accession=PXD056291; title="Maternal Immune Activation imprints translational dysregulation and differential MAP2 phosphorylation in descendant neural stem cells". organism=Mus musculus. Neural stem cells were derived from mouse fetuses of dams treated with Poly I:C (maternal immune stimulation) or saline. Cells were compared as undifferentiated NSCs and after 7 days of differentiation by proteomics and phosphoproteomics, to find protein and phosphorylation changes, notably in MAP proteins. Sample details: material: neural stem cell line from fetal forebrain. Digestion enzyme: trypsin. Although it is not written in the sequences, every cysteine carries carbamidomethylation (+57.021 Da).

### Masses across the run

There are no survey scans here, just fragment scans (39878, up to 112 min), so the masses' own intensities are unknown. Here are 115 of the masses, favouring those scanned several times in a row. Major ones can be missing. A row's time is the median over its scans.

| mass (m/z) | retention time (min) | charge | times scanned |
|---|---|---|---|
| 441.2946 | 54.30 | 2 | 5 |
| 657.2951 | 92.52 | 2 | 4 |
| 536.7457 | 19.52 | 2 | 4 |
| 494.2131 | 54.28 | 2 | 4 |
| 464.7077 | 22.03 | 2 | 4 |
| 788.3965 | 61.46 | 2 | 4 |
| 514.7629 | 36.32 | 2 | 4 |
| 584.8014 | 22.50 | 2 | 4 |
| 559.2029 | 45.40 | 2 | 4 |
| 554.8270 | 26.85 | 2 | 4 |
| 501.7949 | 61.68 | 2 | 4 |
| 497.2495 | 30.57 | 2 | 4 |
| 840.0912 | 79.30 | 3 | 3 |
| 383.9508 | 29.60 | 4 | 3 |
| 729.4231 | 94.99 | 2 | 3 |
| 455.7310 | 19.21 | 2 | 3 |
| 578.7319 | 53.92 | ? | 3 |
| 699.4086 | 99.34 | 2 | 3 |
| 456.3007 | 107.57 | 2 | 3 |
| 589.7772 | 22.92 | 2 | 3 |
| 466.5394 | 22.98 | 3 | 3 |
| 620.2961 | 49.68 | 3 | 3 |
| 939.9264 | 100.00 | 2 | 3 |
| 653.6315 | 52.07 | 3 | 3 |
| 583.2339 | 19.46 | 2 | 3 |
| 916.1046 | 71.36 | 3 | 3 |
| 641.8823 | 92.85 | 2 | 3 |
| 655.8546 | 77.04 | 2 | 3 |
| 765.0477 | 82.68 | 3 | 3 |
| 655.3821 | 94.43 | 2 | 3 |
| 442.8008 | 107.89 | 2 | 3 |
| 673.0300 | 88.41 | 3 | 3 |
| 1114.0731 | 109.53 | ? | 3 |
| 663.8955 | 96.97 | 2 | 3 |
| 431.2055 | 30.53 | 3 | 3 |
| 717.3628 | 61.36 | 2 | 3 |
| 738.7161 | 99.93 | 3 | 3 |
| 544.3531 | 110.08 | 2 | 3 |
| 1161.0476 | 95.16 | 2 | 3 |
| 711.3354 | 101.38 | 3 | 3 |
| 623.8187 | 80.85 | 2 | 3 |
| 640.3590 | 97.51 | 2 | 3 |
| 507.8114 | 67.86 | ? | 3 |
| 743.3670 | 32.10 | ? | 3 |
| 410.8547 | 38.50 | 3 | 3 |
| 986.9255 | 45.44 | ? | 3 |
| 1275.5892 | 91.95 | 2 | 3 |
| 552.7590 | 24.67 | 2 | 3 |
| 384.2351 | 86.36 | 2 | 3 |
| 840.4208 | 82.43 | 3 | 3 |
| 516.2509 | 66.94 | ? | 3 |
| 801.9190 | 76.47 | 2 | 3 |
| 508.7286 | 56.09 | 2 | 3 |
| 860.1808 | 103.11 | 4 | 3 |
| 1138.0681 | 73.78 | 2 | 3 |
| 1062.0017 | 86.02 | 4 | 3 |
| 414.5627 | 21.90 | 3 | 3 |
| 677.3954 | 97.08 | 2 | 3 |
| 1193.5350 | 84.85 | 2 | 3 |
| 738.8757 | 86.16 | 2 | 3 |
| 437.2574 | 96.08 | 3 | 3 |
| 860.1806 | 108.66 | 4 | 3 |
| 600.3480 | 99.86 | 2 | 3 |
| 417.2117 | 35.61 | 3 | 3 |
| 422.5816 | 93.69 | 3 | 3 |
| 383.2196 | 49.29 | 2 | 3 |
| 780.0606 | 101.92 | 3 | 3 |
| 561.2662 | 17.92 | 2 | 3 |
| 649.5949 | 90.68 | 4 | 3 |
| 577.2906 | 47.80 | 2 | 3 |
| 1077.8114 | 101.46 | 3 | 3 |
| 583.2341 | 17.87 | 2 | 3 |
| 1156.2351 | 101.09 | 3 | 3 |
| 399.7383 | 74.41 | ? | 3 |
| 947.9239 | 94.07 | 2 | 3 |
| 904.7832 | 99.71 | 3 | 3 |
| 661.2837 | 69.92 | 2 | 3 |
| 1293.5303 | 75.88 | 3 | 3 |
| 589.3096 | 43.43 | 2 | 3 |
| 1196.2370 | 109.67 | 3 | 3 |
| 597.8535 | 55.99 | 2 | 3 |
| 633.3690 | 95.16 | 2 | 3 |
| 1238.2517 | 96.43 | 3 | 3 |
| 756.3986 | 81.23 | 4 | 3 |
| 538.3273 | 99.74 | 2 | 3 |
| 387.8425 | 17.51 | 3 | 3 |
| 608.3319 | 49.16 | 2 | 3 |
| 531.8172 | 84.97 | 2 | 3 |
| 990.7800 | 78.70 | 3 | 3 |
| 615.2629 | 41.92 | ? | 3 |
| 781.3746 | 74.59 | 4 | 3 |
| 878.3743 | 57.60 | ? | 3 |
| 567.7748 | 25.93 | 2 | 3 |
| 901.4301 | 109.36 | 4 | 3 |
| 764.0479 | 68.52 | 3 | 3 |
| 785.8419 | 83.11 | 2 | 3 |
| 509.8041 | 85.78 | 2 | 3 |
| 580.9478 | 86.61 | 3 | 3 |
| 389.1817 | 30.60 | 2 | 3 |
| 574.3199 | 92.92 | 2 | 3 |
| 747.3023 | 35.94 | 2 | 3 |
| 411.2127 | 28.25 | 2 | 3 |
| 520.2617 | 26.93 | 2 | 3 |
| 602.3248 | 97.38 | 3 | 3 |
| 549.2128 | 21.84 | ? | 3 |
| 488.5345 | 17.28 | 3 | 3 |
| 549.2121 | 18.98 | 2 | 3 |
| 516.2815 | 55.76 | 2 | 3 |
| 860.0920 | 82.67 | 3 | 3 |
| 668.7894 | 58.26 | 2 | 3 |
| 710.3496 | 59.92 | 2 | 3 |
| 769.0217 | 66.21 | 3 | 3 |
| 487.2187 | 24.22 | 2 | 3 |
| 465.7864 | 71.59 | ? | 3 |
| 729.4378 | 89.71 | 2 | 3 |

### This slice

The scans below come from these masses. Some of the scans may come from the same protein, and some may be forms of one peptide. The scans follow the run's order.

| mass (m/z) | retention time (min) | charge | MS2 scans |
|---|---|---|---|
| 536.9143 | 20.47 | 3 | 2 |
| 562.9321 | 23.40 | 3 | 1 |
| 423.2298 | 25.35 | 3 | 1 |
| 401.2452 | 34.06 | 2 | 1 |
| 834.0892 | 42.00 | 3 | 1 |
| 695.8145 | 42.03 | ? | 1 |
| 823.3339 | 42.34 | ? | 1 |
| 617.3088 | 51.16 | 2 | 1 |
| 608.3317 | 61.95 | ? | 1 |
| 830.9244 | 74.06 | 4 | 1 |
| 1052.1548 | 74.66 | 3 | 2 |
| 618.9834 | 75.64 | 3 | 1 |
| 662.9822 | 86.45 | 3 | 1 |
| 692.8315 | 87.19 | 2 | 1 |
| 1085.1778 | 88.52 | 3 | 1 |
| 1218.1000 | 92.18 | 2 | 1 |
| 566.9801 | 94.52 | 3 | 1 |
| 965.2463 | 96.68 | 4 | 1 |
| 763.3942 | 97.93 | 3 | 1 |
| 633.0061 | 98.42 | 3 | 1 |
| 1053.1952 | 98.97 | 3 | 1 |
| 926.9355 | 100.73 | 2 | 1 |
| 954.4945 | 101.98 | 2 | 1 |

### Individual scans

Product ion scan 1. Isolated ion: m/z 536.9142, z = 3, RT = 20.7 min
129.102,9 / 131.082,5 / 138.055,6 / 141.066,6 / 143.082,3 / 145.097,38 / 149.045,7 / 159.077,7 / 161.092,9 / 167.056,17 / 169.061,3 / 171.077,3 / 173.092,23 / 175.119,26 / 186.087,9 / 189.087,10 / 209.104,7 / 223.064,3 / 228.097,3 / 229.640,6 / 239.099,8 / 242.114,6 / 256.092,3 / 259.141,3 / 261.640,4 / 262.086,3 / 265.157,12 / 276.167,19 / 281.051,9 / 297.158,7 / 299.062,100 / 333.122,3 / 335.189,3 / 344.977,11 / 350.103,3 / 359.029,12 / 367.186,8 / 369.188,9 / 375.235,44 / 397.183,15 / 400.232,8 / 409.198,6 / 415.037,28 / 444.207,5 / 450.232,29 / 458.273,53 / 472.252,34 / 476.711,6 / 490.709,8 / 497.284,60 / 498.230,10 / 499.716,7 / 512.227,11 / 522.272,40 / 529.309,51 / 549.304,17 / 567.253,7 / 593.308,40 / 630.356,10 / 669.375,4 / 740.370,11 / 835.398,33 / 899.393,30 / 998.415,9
Fragment assignments: {"161.092": "a2+", "171.077": "b2-H2O+", "175.119": "y1+", "189.087": "b2+", "229.640": "y4-CH4SO++", "242.114": "b3-H2O+", "259.141": "y2-NH3+", "261.640": "y4++", "265.157": "y5-CH4SO++", "276.167": "y2+", "297.158": "y5++", "367.186": "y7-H2O++", "369.188": "a4+", "375.235": "y3+", "397.183": "b4+", "458.273": "y4-CH4SO+", "498.230": "b5+", "499.716": "b11-H2O++", "522.272": "y4+", "529.309": "y5-CH4SO+", "567.253": "b6-H2O+", "593.308": "y5+", "630.356": "y6-CH4SO+", "998.415": "b11-H2O+"}
Proposed peptide: TSAHTSTGDGTAM(+15.99)VTR - 0.99
Source protein: Succinate dehydrogenase [ubiquinone] flavoprotein subunit, mitochondrial (Sdha, Q8K2B3)

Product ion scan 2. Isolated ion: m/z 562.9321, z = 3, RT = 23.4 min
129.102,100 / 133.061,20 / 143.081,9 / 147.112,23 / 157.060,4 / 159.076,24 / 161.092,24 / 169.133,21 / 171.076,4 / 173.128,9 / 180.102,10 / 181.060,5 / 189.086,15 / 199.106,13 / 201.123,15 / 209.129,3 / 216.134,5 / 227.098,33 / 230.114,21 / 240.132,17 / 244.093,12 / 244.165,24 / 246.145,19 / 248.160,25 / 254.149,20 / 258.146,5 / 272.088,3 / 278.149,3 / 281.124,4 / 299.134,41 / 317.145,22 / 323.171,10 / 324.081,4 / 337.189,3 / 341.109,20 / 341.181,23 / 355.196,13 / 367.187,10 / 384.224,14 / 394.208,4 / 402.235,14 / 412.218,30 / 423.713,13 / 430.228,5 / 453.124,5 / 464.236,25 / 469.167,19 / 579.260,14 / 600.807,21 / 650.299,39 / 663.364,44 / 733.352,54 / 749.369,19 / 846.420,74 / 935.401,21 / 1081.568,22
Fragment assignments: {"129.102": "y1-H2O+", "147.112": "y1+", "180.102": "y3-H2O++", "244.093": "b2+", "248.160": "y2+", "337.189": "int PEK-H2O", "341.109": "b3-NH3+", "355.196": "int PEK", "423.713": "y8++", "464.236": "y4+", "469.167": "b4-H2O+", "579.260": "y5+", "600.807": "y11++", "650.299": "y6+", "749.369": "y7+", "846.420": "y8+"}
Proposed peptide: QDNEPEKPVADSETK - 0.99
Source protein: Excitatory amino acid transporter 1 (Slc1a3, P56564)

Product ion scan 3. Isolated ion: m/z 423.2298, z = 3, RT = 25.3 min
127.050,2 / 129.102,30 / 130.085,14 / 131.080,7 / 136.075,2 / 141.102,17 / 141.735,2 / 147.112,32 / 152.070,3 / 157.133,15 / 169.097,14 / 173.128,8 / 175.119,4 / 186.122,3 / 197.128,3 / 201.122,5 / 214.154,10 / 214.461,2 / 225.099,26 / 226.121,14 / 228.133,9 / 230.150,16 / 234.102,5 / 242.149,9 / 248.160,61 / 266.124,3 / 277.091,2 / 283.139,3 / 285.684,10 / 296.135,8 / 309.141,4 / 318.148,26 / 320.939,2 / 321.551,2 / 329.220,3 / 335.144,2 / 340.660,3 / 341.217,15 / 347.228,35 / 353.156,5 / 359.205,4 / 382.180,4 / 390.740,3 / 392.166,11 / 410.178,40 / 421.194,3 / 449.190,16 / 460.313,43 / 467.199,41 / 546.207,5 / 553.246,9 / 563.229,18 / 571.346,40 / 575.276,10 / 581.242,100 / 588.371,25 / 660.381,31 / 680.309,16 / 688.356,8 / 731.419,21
Fragment assignments: {"129.102": "y1-H2O+", "130.085": "y1-NH3+", "147.112": "y1+", "173.128": "int VT-CO", "201.122": "int VT", "214.154": "int QI-CO", "225.099": "b2+", "228.133": "int VQ", "230.150": "y2-H2O+", "234.102": "b6++", "242.149": "int QI", "248.160": "y2+", "285.684": "y5-H2O++", "296.135": "b3+", "329.220": "y3-H2O+", "335.144": "b4-H2O+", "340.660": "b8++", "341.217": "int VQI", "347.228": "y3+", "353.156": "b4+", "382.180": "a5+", "392.166": "b5-H2O+", "410.178": "b5+", "449.190": "b6-H2O+", "460.313": "y4+", "467.199": "b6+", "553.246": "a7+", "563.229": "b7-H2O+", "571.346": "y5-NH3+", "581.242": "b7+", "588.371": "y5+", "680.309": "b8+"}
Proposed peptide: HSAGGGNVQIVTK - 0.99
Source protein: a variant or close relative of Microtubule-associated protein 2 (Map2, P20357)

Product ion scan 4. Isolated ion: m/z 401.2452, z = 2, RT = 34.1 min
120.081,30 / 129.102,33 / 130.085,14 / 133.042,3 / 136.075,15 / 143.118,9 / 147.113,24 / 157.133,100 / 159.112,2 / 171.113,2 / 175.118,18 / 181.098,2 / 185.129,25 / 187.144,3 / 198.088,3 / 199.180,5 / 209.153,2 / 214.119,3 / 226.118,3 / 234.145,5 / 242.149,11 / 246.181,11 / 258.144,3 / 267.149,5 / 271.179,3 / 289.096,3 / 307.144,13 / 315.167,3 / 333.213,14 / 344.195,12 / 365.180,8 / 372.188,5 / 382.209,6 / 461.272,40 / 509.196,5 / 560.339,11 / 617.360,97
Fragment assignments: {"129.102": "y1-H2O+", "130.085": "y1-NH3+", "143.118": "int LG-CO", "147.113": "y1+", "157.133": "a2+", "171.113": "int LG", "185.129": "b2+", "214.119": "int GVG", "242.149": "b3+", "246.181": "y2+", "258.144": "int ASV", "315.167": "int VGAS", "333.213": "y3+", "461.272": "y5+", "560.339": "y6+", "617.360": "y7+"}
Proposed peptide: ALGVGASVK - 0.99
Source protein: Peroxisomal multifunctional enzyme type 2 (Hsd17b4, P51660)

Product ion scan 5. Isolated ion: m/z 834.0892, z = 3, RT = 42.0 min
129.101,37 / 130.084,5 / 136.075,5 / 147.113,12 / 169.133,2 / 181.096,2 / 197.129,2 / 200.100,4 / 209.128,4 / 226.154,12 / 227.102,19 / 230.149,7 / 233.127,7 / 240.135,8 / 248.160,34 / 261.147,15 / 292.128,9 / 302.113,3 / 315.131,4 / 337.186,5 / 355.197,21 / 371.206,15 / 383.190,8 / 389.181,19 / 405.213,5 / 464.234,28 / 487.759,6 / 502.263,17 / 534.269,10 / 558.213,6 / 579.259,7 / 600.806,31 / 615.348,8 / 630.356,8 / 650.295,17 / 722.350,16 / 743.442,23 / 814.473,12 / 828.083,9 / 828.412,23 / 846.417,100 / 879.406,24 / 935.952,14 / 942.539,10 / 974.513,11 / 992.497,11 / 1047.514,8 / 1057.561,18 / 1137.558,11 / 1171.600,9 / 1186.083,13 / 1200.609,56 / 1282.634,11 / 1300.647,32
Against scan 2, the neutral mass is about 813.47 Da heavier. Recurring here: scan 2's y1+, y2+, y4+, y5+, y6+, y8+ and y11++. Moved by the same mass: scan 2's b2+ to 1057.561 (b9+ here).
Fragment assignments: {"129.101": "y1-H2O+", "136.075": "Imm-Y", "147.113": "y1+", "169.133": "int PV-CO", "197.129": "int PV", "200.100": "int AQ", "209.128": "b2-NH3+", "226.154": "b2+", "227.102": "int EP", "230.149": "y2-H2O+", "248.160": "y2+", "292.128": "int YQ", "315.131": "int AQD", "337.186": "int PEK-H2O", "355.197": "int PEK", "371.206": "b3-H2O+", "383.190": "int PVAD", "389.181": "int PYQ", "405.213": "int YQL", "464.234": "y4+", "487.759": "y9++", "502.263": "int PYQL", "579.259": "y5+", "600.806": "y11++", "615.348": "int PYQLI", "630.356": "b5+", "650.295": "y6+", "722.350": "y13++", "743.442": "b6+", "814.473": "b7+", "828.083": "precursor-H2O+++", "828.412": "precursor-NH3+++", "846.417": "y8+", "879.406": "y16++", "935.952": "y17++", "942.539": "b8+", "974.513": "y9+", "992.497": "y18++", "1047.514": "y19-H2O++", "1057.561": "b9+", "1171.600": "b10+", "1200.609": "y11+", "1282.634": "b11-H2O+", "1300.647": "b11+"}
Proposed peptide: KPYQLIAQDNEPEKPVADSETK - 0.99
Source protein: Excitatory amino acid transporter 1 (Slc1a3, P56564)

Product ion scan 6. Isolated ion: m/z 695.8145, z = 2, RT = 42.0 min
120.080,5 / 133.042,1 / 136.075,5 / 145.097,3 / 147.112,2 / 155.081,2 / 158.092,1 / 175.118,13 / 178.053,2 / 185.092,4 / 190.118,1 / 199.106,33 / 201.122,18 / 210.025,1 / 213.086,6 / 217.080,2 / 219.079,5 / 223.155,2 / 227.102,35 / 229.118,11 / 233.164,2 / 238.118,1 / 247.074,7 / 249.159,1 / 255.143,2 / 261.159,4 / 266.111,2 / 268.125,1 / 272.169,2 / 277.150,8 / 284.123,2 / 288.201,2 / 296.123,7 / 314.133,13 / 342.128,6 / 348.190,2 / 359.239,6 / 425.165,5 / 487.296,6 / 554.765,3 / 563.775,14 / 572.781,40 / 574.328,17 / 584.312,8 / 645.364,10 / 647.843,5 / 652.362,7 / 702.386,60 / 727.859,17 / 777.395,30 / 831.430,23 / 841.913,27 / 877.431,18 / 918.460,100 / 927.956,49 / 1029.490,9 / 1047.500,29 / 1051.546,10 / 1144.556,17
Fragment assignments: {"158.092": "y1-NH3+", "175.118": "y1+", "185.092": "int DP-CO", "199.106": "int PE-CO", "213.086": "int DP", "217.080": "int ES", "219.079": "a2+", "227.102": "int PE", "247.074": "b2+", "288.201": "y2+", "296.123": "int PES-H2O", "314.133": "int PES", "342.128": "int DPE", "359.239": "y3+", "487.296": "y4+", "563.775": "y11-H2O++", "572.781": "y11++", "574.328": "y5+", "645.364": "y6+", "702.386": "y7+", "831.430": "y8+", "918.460": "y9+", "1029.490": "y10-H2O+", "1047.500": "y10+", "1144.556": "y11+"}
Proposed peptide: MDPESEGASQALR - 0.99
Source protein: Pre-B-cell leukemia transcription factor-interacting protein 1 (Pbxip1, Q3TVI8)

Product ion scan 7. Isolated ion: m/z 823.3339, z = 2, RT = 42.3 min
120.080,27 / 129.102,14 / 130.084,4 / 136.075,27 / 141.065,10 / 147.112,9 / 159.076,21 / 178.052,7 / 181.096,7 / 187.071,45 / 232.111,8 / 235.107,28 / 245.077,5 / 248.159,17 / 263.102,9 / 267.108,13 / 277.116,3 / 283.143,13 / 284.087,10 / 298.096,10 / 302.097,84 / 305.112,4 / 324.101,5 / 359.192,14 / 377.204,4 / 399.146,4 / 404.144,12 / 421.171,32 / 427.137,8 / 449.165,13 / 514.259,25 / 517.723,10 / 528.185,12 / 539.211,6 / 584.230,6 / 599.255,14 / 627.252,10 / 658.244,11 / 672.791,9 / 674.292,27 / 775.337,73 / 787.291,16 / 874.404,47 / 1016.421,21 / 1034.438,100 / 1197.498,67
Fragment assignments: {"120.080": "Imm-F", "129.102": "y1-H2O+", "130.084": "y1-NH3+", "136.075": "Imm-Y", "147.112": "y1+", "159.076": "a2+", "187.071": "b2+", "235.107": "int DF-CO", "245.077": "int ED", "248.159": "y2+", "263.102": "int DF", "267.108": "int HE", "284.087": "b3-H2O+", "298.096": "int CH", "302.097": "b3+", "324.101": "int YC", "359.192": "y3-H2O+", "377.204": "y3+", "399.146": "int TCH", "421.171": "a4+", "427.137": "int CHE", "449.165": "b4+", "514.259": "y4+", "517.723": "y8++", "528.185": "int TCHE", "599.255": "y9++", "672.791": "y10++", "674.292": "y5+", "775.337": "y6+", "874.404": "y7+", "1016.421": "y8-H2O+", "1034.438": "y8+", "1197.498": "y9+"}
Proposed peptide: GEDFYCVTCHETK - 0.99
Source protein: Four and a half LIM domains protein 1 (Fhl1, P97447)

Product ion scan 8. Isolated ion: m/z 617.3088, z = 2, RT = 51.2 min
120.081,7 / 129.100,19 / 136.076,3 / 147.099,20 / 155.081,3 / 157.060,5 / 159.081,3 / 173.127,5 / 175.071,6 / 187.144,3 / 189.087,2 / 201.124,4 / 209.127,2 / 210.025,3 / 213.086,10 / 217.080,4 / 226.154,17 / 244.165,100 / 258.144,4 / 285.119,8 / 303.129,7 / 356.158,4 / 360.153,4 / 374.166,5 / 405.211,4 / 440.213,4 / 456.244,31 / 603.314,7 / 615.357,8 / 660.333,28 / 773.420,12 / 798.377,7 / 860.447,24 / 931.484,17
Fragment assignments: {"120.081": "Imm-F", "157.060": "b2-H2O+", "173.127": "int SL-CO", "175.071": "b2+", "201.124": "int SL", "213.086": "int PD", "226.154": "y2-H2O+", "244.165": "y2+", "258.144": "int SLG", "285.119": "b3-H2O+", "303.129": "b3+", "356.158": "b4-H2O+", "360.153": "int FPD", "374.166": "b4+", "405.211": "int SLGF", "456.244": "y4+", "603.314": "y5+", "660.333": "y6+", "773.420": "y7+", "860.447": "y8+", "931.484": "y9+"}
Proposed peptide: SSQASLGFPDPK - 0.99
Source protein: Nestin (Nes, Q6P5H2)

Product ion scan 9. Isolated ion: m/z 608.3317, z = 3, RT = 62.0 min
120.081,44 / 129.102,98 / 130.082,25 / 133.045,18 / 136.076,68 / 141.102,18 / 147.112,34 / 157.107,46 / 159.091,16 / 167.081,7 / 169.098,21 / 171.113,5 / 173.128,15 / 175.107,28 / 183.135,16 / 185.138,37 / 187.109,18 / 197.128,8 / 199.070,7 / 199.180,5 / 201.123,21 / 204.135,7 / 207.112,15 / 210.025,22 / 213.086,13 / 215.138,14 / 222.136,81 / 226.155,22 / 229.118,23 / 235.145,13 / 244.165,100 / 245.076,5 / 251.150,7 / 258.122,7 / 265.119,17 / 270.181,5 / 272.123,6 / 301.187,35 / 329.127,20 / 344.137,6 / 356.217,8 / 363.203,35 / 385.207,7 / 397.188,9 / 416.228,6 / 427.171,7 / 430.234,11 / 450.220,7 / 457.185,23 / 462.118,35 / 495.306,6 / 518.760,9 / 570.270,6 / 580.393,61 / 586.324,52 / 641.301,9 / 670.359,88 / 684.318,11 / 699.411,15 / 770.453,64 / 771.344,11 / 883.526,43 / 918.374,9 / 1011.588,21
Fragment assignments: {"129.102": "a2+", "147.112": "y1+", "187.109": "y2-NH3+", "204.135": "y2+", "270.181": "b3+", "329.127": "int PAC", "385.207": "b4+", "430.234": "y4+", "457.185": "int PACQ", "570.270": "int PACQI", "586.324": "y5+", "641.301": "int PACQIA", "670.359": "y12++", "699.411": "y6+", "770.453": "y7+", "883.526": "y8+", "1011.588": "y9+"}
Proposed peptide: GVLDVPACQIAIRPEGK - 0.98
Source protein: 1-phosphatidylinositol 4,5-bisphosphate phosphodiesterase gamma-1 (Plcg1, Q62077)

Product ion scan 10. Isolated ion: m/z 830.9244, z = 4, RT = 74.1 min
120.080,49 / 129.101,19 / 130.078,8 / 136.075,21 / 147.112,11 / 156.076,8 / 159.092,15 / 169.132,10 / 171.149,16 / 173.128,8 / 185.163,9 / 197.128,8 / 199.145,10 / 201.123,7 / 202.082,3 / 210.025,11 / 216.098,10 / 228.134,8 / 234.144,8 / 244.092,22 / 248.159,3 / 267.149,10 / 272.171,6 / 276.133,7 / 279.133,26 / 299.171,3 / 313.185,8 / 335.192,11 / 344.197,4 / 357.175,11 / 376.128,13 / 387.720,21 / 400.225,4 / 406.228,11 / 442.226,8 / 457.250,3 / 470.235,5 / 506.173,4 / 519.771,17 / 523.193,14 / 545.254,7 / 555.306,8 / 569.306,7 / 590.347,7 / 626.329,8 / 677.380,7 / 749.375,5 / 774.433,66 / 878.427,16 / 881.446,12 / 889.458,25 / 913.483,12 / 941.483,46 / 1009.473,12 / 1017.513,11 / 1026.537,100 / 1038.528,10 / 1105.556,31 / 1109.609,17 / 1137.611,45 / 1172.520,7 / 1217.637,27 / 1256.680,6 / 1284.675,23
Fragment assignments: {"120.080": "Imm-F", "129.101": "y1-H2O+", "147.112": "y1+", "159.092": "y3-H2O++", "169.132": "int PV-CO", "173.128": "int SL-CO", "197.128": "int PV", "201.123": "int SL", "216.098": "int QS", "234.144": "y2+", "244.092": "int QD", "276.133": "int FQ", "335.192": "y3+", "344.197": "int PVF", "357.175": "int LQD", "387.720": "y8++", "406.228": "y4+", "519.771": "b10++", "569.306": "b11++", "590.347": "y6+", "626.329": "b6+", "677.380": "y7+", "774.433": "y8+", "889.458": "y9+", "913.483": "a9+", "941.483": "b9+", "1017.513": "y10+", "1038.528": "b10+", "1109.609": "a11+", "1137.611": "b11+", "1217.637": "y12+", "1256.680": "a12+", "1284.675": "b12+"}
Proposed peptide: VSEGPRPFAPVFFQSDDKVSLQDPSALATSK - 0.99
Source protein: Microtubule-associated protein 2 (Map2, P20357)

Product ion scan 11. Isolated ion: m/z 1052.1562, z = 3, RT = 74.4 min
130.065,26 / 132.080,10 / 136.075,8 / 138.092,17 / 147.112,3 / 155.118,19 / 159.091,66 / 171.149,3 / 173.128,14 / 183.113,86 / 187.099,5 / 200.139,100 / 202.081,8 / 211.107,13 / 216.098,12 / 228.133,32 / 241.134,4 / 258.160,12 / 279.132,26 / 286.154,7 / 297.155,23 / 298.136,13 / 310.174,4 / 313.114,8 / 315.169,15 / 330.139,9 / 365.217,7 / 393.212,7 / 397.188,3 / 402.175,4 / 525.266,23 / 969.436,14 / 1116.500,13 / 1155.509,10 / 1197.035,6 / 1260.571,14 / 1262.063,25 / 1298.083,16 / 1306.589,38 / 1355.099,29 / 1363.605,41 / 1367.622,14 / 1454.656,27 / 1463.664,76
Fragment assignments: -
Proposed peptide: none found

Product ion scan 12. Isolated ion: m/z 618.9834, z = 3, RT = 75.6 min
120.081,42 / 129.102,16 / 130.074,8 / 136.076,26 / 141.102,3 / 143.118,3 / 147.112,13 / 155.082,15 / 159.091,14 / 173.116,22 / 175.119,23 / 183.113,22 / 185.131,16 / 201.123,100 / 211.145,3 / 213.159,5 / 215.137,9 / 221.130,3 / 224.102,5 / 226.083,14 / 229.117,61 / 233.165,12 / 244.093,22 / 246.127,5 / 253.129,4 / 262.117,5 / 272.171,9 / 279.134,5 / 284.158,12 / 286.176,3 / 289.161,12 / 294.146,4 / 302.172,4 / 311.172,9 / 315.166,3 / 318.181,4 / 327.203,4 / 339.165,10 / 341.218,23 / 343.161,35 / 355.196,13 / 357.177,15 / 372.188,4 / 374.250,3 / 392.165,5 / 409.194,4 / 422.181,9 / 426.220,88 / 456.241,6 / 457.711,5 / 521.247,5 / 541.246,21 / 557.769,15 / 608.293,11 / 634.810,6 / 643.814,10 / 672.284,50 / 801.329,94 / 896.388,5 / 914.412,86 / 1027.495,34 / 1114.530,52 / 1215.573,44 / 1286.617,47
Fragment assignments: {"175.119": "y1+", "201.123": "a2+", "226.083": "int EN-H2O", "229.117": "b2+", "244.093": "int EN", "284.158": "int TSL-H2O", "286.176": "int LAT", "289.161": "y2+", "302.172": "int TSL", "315.166": "a3+", "339.165": "int ENL-H2O", "341.218": "int NLL", "343.161": "b3+", "357.177": "int ENL", "392.165": "y6-H2O++", "409.194": "y3-NH3+", "426.220": "y3+", "456.241": "b4+", "457.711": "y7++", "541.246": "y4+", "557.769": "y9++", "608.293": "y10++", "634.810": "y11-H2O++", "643.814": "y11++", "672.284": "y5+", "801.329": "y6+", "914.412": "y7+", "1027.495": "y8+", "1114.530": "y9+", "1215.573": "y10+", "1286.617": "y11+"}
Proposed peptide: VENLLATSLLEMDHNR - 0.99
Source protein: Rho GTPase-activating protein 5 (Arhgap5, P97393)

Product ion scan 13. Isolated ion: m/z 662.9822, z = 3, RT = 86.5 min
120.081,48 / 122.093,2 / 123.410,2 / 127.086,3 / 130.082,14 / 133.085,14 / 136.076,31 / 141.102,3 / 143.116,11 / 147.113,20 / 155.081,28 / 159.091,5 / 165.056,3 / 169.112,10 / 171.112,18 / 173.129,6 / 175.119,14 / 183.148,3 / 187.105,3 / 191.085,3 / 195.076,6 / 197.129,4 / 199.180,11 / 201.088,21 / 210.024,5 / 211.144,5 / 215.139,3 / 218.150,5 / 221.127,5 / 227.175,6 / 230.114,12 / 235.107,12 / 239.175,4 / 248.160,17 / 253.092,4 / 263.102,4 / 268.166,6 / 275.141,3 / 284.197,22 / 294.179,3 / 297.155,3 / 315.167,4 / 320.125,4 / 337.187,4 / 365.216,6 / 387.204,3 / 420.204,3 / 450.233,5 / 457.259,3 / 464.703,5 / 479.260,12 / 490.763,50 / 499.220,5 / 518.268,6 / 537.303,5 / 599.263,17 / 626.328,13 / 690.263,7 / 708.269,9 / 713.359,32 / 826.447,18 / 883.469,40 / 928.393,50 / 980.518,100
Fragment assignments: {"120.081": "Imm-F", "127.086": "int PG-CO", "143.116": "int GL-CO", "147.113": "y1+", "155.081": "int PG", "171.112": "int GL", "197.129": "int VP", "201.088": "int AE", "218.150": "y2+", "235.107": "int SF", "268.166": "int PGL", "365.216": "y3+", "479.260": "y4+", "490.763": "y9++", "626.328": "y5+", "690.263": "b7-H2O+", "708.269": "b7+", "713.359": "y6+", "826.447": "y7+", "883.469": "y8+", "980.518": "y9+"}
Proposed peptide: SM(+15.99)MN(+0.98)GGLAEVPGLSFNFAK - 0.90
Source protein: Peroxisomal multifunctional enzyme type 2 (Hsd17b4, P51660)

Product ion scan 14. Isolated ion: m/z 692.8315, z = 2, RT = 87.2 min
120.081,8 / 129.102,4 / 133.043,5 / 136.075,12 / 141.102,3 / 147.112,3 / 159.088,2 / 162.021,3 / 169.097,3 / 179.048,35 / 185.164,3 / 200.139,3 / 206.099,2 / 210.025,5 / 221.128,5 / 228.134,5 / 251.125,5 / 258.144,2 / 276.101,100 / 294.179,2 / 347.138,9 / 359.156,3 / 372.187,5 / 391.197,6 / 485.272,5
Fragment assignments: {"133.043": "Imm-C(cam)", "136.075": "Imm-Y", "141.102": "int AP-CO", "169.097": "int AP", "179.048": "y1+", "200.139": "int LN-CO", "228.134": "int LN", "258.144": "b3+", "276.101": "y2+", "347.138": "y3+", "372.187": "b4+", "391.197": "int NIY", "485.272": "b5+"}
Proposed peptide: SGLNIYNLYAPC - 0.99
Source protein: Lysosomal protective protein (Ctsa, P16675)

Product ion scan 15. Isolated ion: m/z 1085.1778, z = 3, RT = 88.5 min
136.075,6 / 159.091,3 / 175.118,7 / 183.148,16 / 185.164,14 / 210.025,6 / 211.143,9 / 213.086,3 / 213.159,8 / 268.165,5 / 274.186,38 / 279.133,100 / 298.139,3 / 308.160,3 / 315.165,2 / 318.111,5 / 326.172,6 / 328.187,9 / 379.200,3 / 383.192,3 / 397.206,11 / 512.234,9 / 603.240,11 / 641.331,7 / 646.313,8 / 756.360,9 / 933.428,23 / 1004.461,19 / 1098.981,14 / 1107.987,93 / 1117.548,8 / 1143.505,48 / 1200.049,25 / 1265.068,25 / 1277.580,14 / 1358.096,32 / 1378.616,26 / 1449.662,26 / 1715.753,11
Fragment assignments: {"159.091": "Imm-W", "175.118": "y1+", "183.148": "int PL-CO", "185.164": "a2+", "211.143": "int PL", "213.086": "int DP", "213.159": "b2+", "268.165": "int PLG", "274.186": "y2+", "318.111": "int GEM", "326.172": "int DPL", "328.187": "b3+", "383.192": "int DPLG", "397.206": "int PLGE", "641.331": "int PLGEML", "646.313": "y5+", "933.428": "y8+", "1004.461": "y9+", "1098.981": "y19-H2O++", "1107.987": "y19++", "1117.548": "y10+", "1143.505": "y20++", "1200.049": "y21++", "1277.580": "y11+", "1378.616": "y12+", "1449.662": "y13+", "1715.753": "y15+"}
Proposed peptide: LVDPLGEMLAPSWEEHATCLASAEEQDVR - 0.99
Source protein: Phosphoacetylglucosamine mutase (Pgm3, Q9CYR6)

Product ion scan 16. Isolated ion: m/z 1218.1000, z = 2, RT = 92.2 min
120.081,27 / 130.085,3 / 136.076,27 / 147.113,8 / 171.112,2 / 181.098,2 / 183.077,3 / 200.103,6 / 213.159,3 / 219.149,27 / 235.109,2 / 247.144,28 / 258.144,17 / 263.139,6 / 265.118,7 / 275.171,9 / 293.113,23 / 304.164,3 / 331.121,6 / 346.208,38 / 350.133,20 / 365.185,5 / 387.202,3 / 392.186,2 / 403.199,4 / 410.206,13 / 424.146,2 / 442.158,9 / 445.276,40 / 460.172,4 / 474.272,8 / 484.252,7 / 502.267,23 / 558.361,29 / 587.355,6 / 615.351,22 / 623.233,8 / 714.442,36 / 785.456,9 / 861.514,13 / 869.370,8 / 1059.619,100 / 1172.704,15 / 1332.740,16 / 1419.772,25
Fragment assignments: {"120.081": "Imm-F", "130.085": "y1-NH3+", "136.076": "Imm-Y", "147.113": "y1+", "171.112": "int VA", "200.103": "int AQ", "213.159": "int VI", "219.149": "a2+", "235.109": "int FS", "247.144": "b2+", "258.144": "y2-NH3+", "263.139": "int VY", "265.118": "int YE-CO", "275.171": "y2+", "293.113": "int YE", "304.164": "int FGV", "346.208": "y3+", "350.133": "int YEG", "403.199": "int PTFG", "410.206": "b3+", "445.276": "y4+", "502.267": "int PTFGV", "558.361": "y5+", "615.351": "int PTFGVI", "861.514": "y8+", "869.370": "b8+", "1059.619": "y10+", "1172.704": "y11+", "1332.740": "y12+", "1419.772": "y13+"}
Proposed peptide: FVYEGSADFSCLPTFGVIVAQK - 0.99
Source protein: Peroxisomal multifunctional enzyme type 2 (Hsd17b4, P51660)

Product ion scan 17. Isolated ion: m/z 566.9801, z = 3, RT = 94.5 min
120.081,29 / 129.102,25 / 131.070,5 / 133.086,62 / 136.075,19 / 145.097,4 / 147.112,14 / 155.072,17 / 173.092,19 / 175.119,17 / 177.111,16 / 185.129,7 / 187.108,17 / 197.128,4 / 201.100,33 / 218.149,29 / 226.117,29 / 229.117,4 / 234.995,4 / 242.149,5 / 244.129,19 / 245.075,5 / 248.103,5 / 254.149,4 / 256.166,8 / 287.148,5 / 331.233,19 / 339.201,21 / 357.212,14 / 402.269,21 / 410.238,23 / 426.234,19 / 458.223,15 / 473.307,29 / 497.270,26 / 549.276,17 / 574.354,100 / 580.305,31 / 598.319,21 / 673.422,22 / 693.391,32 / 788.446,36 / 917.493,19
Fragment assignments: {"129.102": "y1-H2O+", "145.097": "int AT-CO", "147.112": "y1+", "173.092": "int AT", "185.129": "int LA", "218.149": "y2+", "226.117": "int PQ", "242.149": "int QL", "244.129": "int TAA", "245.075": "int ED", "256.166": "int AAL", "331.233": "y3+", "339.201": "int PQL", "357.212": "int ATLA", "402.269": "y4+", "410.238": "int PQLA", "426.234": "b4+", "473.307": "y5+", "497.270": "b5+", "574.354": "y6+", "580.305": "b6-H2O+", "598.319": "b6+", "673.422": "y7+", "693.391": "b7-H2O+", "788.446": "y8+", "917.493": "y9+"}
Proposed peptide: SPQLATLAEDVTAALAK - 0.99
Source protein: Microtubule-associated protein 2 (Map2, P20357)

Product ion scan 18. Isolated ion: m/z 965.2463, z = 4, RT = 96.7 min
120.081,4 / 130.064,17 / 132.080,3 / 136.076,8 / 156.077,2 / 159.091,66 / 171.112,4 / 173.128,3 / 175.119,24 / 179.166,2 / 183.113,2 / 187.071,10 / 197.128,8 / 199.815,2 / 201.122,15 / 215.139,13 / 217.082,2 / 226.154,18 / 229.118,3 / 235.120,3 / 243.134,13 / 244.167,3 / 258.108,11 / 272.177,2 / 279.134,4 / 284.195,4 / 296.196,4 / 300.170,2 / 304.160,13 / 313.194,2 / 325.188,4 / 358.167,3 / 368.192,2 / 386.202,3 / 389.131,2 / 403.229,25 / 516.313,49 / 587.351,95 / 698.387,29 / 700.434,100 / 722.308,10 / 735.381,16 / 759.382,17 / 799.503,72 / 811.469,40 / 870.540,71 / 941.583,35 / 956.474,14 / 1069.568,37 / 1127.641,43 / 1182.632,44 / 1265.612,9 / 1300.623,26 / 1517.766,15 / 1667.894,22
Fragment assignments: {"120.081": "Imm-F", "159.091": "Imm-W", "171.112": "int LG", "173.128": "int SL-CO", "175.119": "y1+", "183.113": "int SL-H2O", "187.071": "int GE", "197.128": "int VP", "201.122": "int SL", "215.139": "a2+", "217.082": "int DT", "226.154": "int PK", "229.118": "int VE", "235.120": "int PH", "243.134": "b2+", "258.108": "int GEA", "272.177": "int LW-CO", "284.195": "int AVL", "300.170": "int LW", "304.160": "y2+", "386.202": "y3-NH3+", "389.131": "int TGDD", "403.229": "y3+", "516.313": "y4+", "587.351": "y5+", "698.387": "int PKPDFI", "700.434": "y6+", "735.381": "b12++", "799.503": "y7+", "870.540": "y8+", "941.583": "y9+", "956.474": "b8+", "1127.641": "y11+", "1182.632": "b10+", "1300.623": "b23-H2O++", "1667.894": "y16+"}
Proposed peptide: EIEPKPDFILWTGDDTPHVPNESLGEAAVLAIVER - 0.90
Source protein: Acid sphingomyelinase-like phosphodiesterase 3b (Smpdl3b, P58242)

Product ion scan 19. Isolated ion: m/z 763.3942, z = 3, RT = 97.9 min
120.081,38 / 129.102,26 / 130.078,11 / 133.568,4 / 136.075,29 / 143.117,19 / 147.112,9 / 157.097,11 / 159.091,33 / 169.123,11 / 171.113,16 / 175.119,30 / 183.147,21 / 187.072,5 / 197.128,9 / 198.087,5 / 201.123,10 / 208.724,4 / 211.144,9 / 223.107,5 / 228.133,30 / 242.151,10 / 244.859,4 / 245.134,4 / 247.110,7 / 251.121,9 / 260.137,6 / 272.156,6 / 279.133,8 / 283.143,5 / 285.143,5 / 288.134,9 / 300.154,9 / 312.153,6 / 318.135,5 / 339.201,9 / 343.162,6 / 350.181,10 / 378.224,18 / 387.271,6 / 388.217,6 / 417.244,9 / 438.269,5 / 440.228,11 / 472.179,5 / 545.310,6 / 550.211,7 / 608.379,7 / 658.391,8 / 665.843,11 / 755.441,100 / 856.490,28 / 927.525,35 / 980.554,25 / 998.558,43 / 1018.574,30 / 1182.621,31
Fragment assignments: {"143.117": "a2+", "159.091": "Imm-W", "171.113": "b2+", "175.119": "y1+", "183.147": "int PL-CO", "211.144": "int PL", "242.151": "int LQ", "245.134": "int LM", "260.137": "int TW-CO", "272.156": "b3+", "288.134": "int TW", "339.201": "int PLQ", "378.224": "y6++", "417.244": "y3+", "440.228": "b4-H2O+", "545.310": "y4+", "658.391": "y5+", "755.441": "y6+", "856.490": "y7+", "927.525": "y8+", "980.554": "y9-H2O+", "998.558": "y9+"}
Proposed peptide: GLTWLMEDTLQ(+0.98)AATPLQIER picked at isotope +1 - 0.80 or GLTWLMEDTLQAATPLQIER picked at isotope +2 - 0.10
The extra dalton could be deamidation or an isotope peak.
Source protein: 1-phosphatidylinositol 4,5-bisphosphate phosphodiesterase gamma-1 (Plcg1, Q62077)

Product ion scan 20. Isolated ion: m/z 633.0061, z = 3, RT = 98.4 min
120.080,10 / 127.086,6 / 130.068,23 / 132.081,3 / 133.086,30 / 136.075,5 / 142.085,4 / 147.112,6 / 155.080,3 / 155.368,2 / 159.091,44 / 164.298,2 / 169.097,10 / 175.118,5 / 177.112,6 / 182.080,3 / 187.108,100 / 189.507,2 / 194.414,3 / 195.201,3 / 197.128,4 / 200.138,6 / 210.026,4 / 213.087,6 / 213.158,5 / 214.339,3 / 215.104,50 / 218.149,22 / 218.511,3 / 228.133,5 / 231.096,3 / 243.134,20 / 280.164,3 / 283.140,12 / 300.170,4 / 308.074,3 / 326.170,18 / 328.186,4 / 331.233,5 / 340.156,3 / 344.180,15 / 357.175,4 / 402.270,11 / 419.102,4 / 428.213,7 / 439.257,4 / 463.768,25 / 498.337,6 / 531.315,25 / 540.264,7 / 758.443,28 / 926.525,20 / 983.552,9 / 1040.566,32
Fragment assignments: {"127.086": "int GP-CO", "147.112": "y1+", "155.080": "int GP", "159.091": "Imm-W", "169.097": "int PA", "187.108": "a2+", "200.138": "y2-H2O+", "213.087": "int ET-H2O", "213.158": "int VL", "215.104": "b2+", "218.149": "y2+", "228.133": "int NL", "231.096": "int ET", "243.134": "int LE", "283.140": "int PAN", "300.170": "int LW", "326.170": "int LET-H2O", "328.186": "b3+", "331.233": "y3+", "344.180": "int LET", "357.175": "int NLE", "402.270": "y4+", "428.213": "int ANLE", "463.768": "y9++", "531.315": "y5+", "540.264": "b5-H2O+", "758.443": "y7+", "926.525": "y9+", "983.552": "y10+", "1040.566": "y11+"}
Proposed peptide: DVLETLWGGPANLEAIAK - 0.99
Source protein: Ethylmalonyl-CoA decarboxylase (Echdc1, Q9D9V3)

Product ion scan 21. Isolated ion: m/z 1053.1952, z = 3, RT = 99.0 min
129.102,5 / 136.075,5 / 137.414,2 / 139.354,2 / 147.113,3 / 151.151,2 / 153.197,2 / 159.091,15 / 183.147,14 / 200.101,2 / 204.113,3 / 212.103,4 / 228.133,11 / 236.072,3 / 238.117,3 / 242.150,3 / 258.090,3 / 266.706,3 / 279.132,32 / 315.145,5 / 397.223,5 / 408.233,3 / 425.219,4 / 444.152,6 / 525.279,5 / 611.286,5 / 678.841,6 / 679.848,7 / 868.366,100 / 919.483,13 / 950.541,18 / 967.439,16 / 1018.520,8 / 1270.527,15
Fragment assignments: {"129.102": "y1-H2O+", "136.075": "Imm-Y", "147.113": "y1+", "159.091": "Imm-W", "228.133": "int VGA", "242.150": "int QL", "258.090": "int PC", "315.145": "int WQ", "397.223": "int PIW", "425.219": "y3+", "444.152": "int PCGE", "525.279": "int PIWQ", "611.286": "y5+", "868.366": "y7+", "950.541": "b9+", "967.439": "y8+", "1270.527": "y11+"}
Proposed peptide: YPHIVVGALAASAPIWQLDGMVPCGEFMK - 0.90
Source protein: Lysosomal Pro-X carboxypeptidase (Prcp, Q7TMR0)

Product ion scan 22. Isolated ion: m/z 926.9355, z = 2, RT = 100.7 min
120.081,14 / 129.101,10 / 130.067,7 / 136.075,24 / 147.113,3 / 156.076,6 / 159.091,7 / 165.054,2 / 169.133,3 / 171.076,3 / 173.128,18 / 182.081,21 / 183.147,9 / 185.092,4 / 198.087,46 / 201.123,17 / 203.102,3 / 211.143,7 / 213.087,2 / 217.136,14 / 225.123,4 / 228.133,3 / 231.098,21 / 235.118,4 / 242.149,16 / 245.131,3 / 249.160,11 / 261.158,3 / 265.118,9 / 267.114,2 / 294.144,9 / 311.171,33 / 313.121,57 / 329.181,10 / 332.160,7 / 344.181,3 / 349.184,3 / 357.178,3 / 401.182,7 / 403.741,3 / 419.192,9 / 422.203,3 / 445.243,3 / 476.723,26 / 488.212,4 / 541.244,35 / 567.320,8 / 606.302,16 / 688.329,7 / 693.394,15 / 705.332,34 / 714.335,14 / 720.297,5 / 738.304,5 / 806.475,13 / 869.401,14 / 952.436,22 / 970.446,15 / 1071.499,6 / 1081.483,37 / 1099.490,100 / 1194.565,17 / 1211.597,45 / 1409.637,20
Fragment assignments: {"120.081": "Imm-F", "136.075": "Imm-Y", "173.128": "int SI-CO", "182.081": "y1+", "183.147": "a2+", "185.092": "int PS", "201.123": "int SI", "203.102": "int TE-CO", "211.143": "b2+", "213.087": "int TE-H2O", "217.136": "int IM-CO", "231.098": "int TE", "242.149": "int LQ", "245.131": "int IM", "265.118": "int YT", "311.171": "int LQS-H2O", "313.121": "y2+", "329.181": "int LQS", "332.160": "int PSF", "344.181": "int TEL", "419.192": "int PSFS", "445.243": "b4+", "688.329": "b7-H2O+", "869.401": "b8+", "952.436": "b9-H2O+", "970.446": "b9+", "1071.499": "a10+", "1081.483": "b10-H2O+", "1099.490": "b10+", "1194.565": "b11-H2O+"}
Proposed peptide: LPSFSSSYTELQSIMY - 0.90
Source protein: Peroxisomal multifunctional enzyme type 2 (Hsd17b4, P51660)

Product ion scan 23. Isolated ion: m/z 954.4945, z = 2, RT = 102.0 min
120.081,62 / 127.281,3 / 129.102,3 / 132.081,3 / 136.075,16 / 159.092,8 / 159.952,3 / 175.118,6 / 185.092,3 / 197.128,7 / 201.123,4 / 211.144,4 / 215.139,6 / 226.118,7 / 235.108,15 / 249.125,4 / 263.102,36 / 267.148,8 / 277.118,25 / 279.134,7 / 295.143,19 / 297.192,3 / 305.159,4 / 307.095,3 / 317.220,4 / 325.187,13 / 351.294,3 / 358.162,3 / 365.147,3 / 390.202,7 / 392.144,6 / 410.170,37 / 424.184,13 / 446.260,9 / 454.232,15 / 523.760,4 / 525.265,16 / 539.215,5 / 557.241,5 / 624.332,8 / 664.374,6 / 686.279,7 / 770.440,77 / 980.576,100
Fragment assignments: {"120.081": "Imm-F", "129.102": "y1-H2O+", "211.144": "int PL", "226.118": "int PGA", "235.108": "a2+", "249.125": "int FE-CO", "263.102": "b2+", "267.148": "int FF-CO", "277.118": "int FE", "295.143": "int FF", "317.220": "y3+", "325.187": "int PGAV", "390.202": "int FEL", "410.170": "b3+", "424.184": "int FFE", "446.260": "y4+", "454.232": "int PGAVE", "525.265": "int PGAVEA", "557.241": "b4+", "686.279": "b5+", "770.440": "y8+", "980.576": "y10+"}
Proposed peptide: DFFFELEPLPGAVEAVK - 0.99
Source protein: 5'(3')-deoxyribonucleotidase, mitochondrial (Nt5m, Q8VCE6)

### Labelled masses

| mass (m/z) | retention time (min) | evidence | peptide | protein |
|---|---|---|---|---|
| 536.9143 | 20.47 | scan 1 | TSAHTSTGDGTAM(+15.99)VTR | Sdha |
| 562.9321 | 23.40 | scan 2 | QDNEPEKPVADSETK | Slc1a3 |
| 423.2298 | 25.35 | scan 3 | HSAGGGNVQIVTK | a variant or close relative of Map2 |
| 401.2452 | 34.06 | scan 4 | ALGVGASVK | Hsd17b4 |
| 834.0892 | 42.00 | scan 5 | KPYQLIAQDNEPEKPVADSETK | Slc1a3 |
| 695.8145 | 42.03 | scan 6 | MDPESEGASQALR | Pbxip1 |
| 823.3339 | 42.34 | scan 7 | GEDFYCVTCHETK | Fhl1 |
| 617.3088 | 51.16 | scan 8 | SSQASLGFPDPK | Nes |
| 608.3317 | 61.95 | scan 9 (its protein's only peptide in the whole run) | GVLDVPACQIAIRPEGK | Plcg1 (rests on one peptide) |
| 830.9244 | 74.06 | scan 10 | VSEGPRPFAPVFFQSDDKVSLQDPSALATSK | Map2 |
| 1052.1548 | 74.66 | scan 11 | unlabelled | - |
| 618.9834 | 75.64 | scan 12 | VENLLATSLLEMDHNR | Arhgap5 |
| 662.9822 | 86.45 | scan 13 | SM(+15.99)MN(+0.98)GGLAEVPGLSFNFAK | Hsd17b4 |
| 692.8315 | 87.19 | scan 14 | SGLNIYNLYAPC | Ctsa |
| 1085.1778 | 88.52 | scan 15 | LVDPLGEMLAPSWEEHATCLASAEEQDVR | Pgm3 |
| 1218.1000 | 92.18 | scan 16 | FVYEGSADFSCLPTFGVIVAQK | Hsd17b4 |
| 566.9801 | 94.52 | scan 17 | SPQLATLAEDVTAALAK | Map2 |
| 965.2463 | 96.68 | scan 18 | EIEPKPDFILWTGDDTPHVPNESLGEAAVLAIVER | Smpdl3b |
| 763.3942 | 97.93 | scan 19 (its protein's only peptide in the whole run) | GLTWLMEDTLQ(+0.98)AATPLQIER picked at isotope +1 (uncertain) | Plcg1 (rests on one peptide) |
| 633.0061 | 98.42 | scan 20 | DVLETLWGGPANLEAIAK | Echdc1 |
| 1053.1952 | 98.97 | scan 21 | YPHIVVGALAASAPIWQLDGMVPCGEFMK | Prcp |
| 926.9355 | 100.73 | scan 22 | LPSFSSSYTELQSIMY | Hsd17b4 |
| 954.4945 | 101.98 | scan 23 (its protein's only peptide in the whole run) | DFFFELEPLPGAVEAVK | Nt5m (rests on one peptide) |

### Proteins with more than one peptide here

- Scans 2 and 5: 2 peptides of Excitatory amino acid transporter 1 (Slc1a3, P56564). These scans cover residues 521-542 of its 543 residues.
- Scans 3, 10 and 17: 3 peptides of Microtubule-associated protein 2 (Map2, P20357) or of its close relatives.
- Scans 4, 13, 16 and 22: 4 peptides of Peroxisomal multifunctional enzyme type 2 (Hsd17b4, P51660). These scans cover residues 331-355 and 362-402 of its 735 residues.
- Scans 9 and 19: 2 peptides of 1-phosphatidylinositol 4,5-bisphosphate phosphodiesterase gamma-1 (Plcg1, Q62077). These scans cover residues 136-155 and 874-890 of its 1302 residues.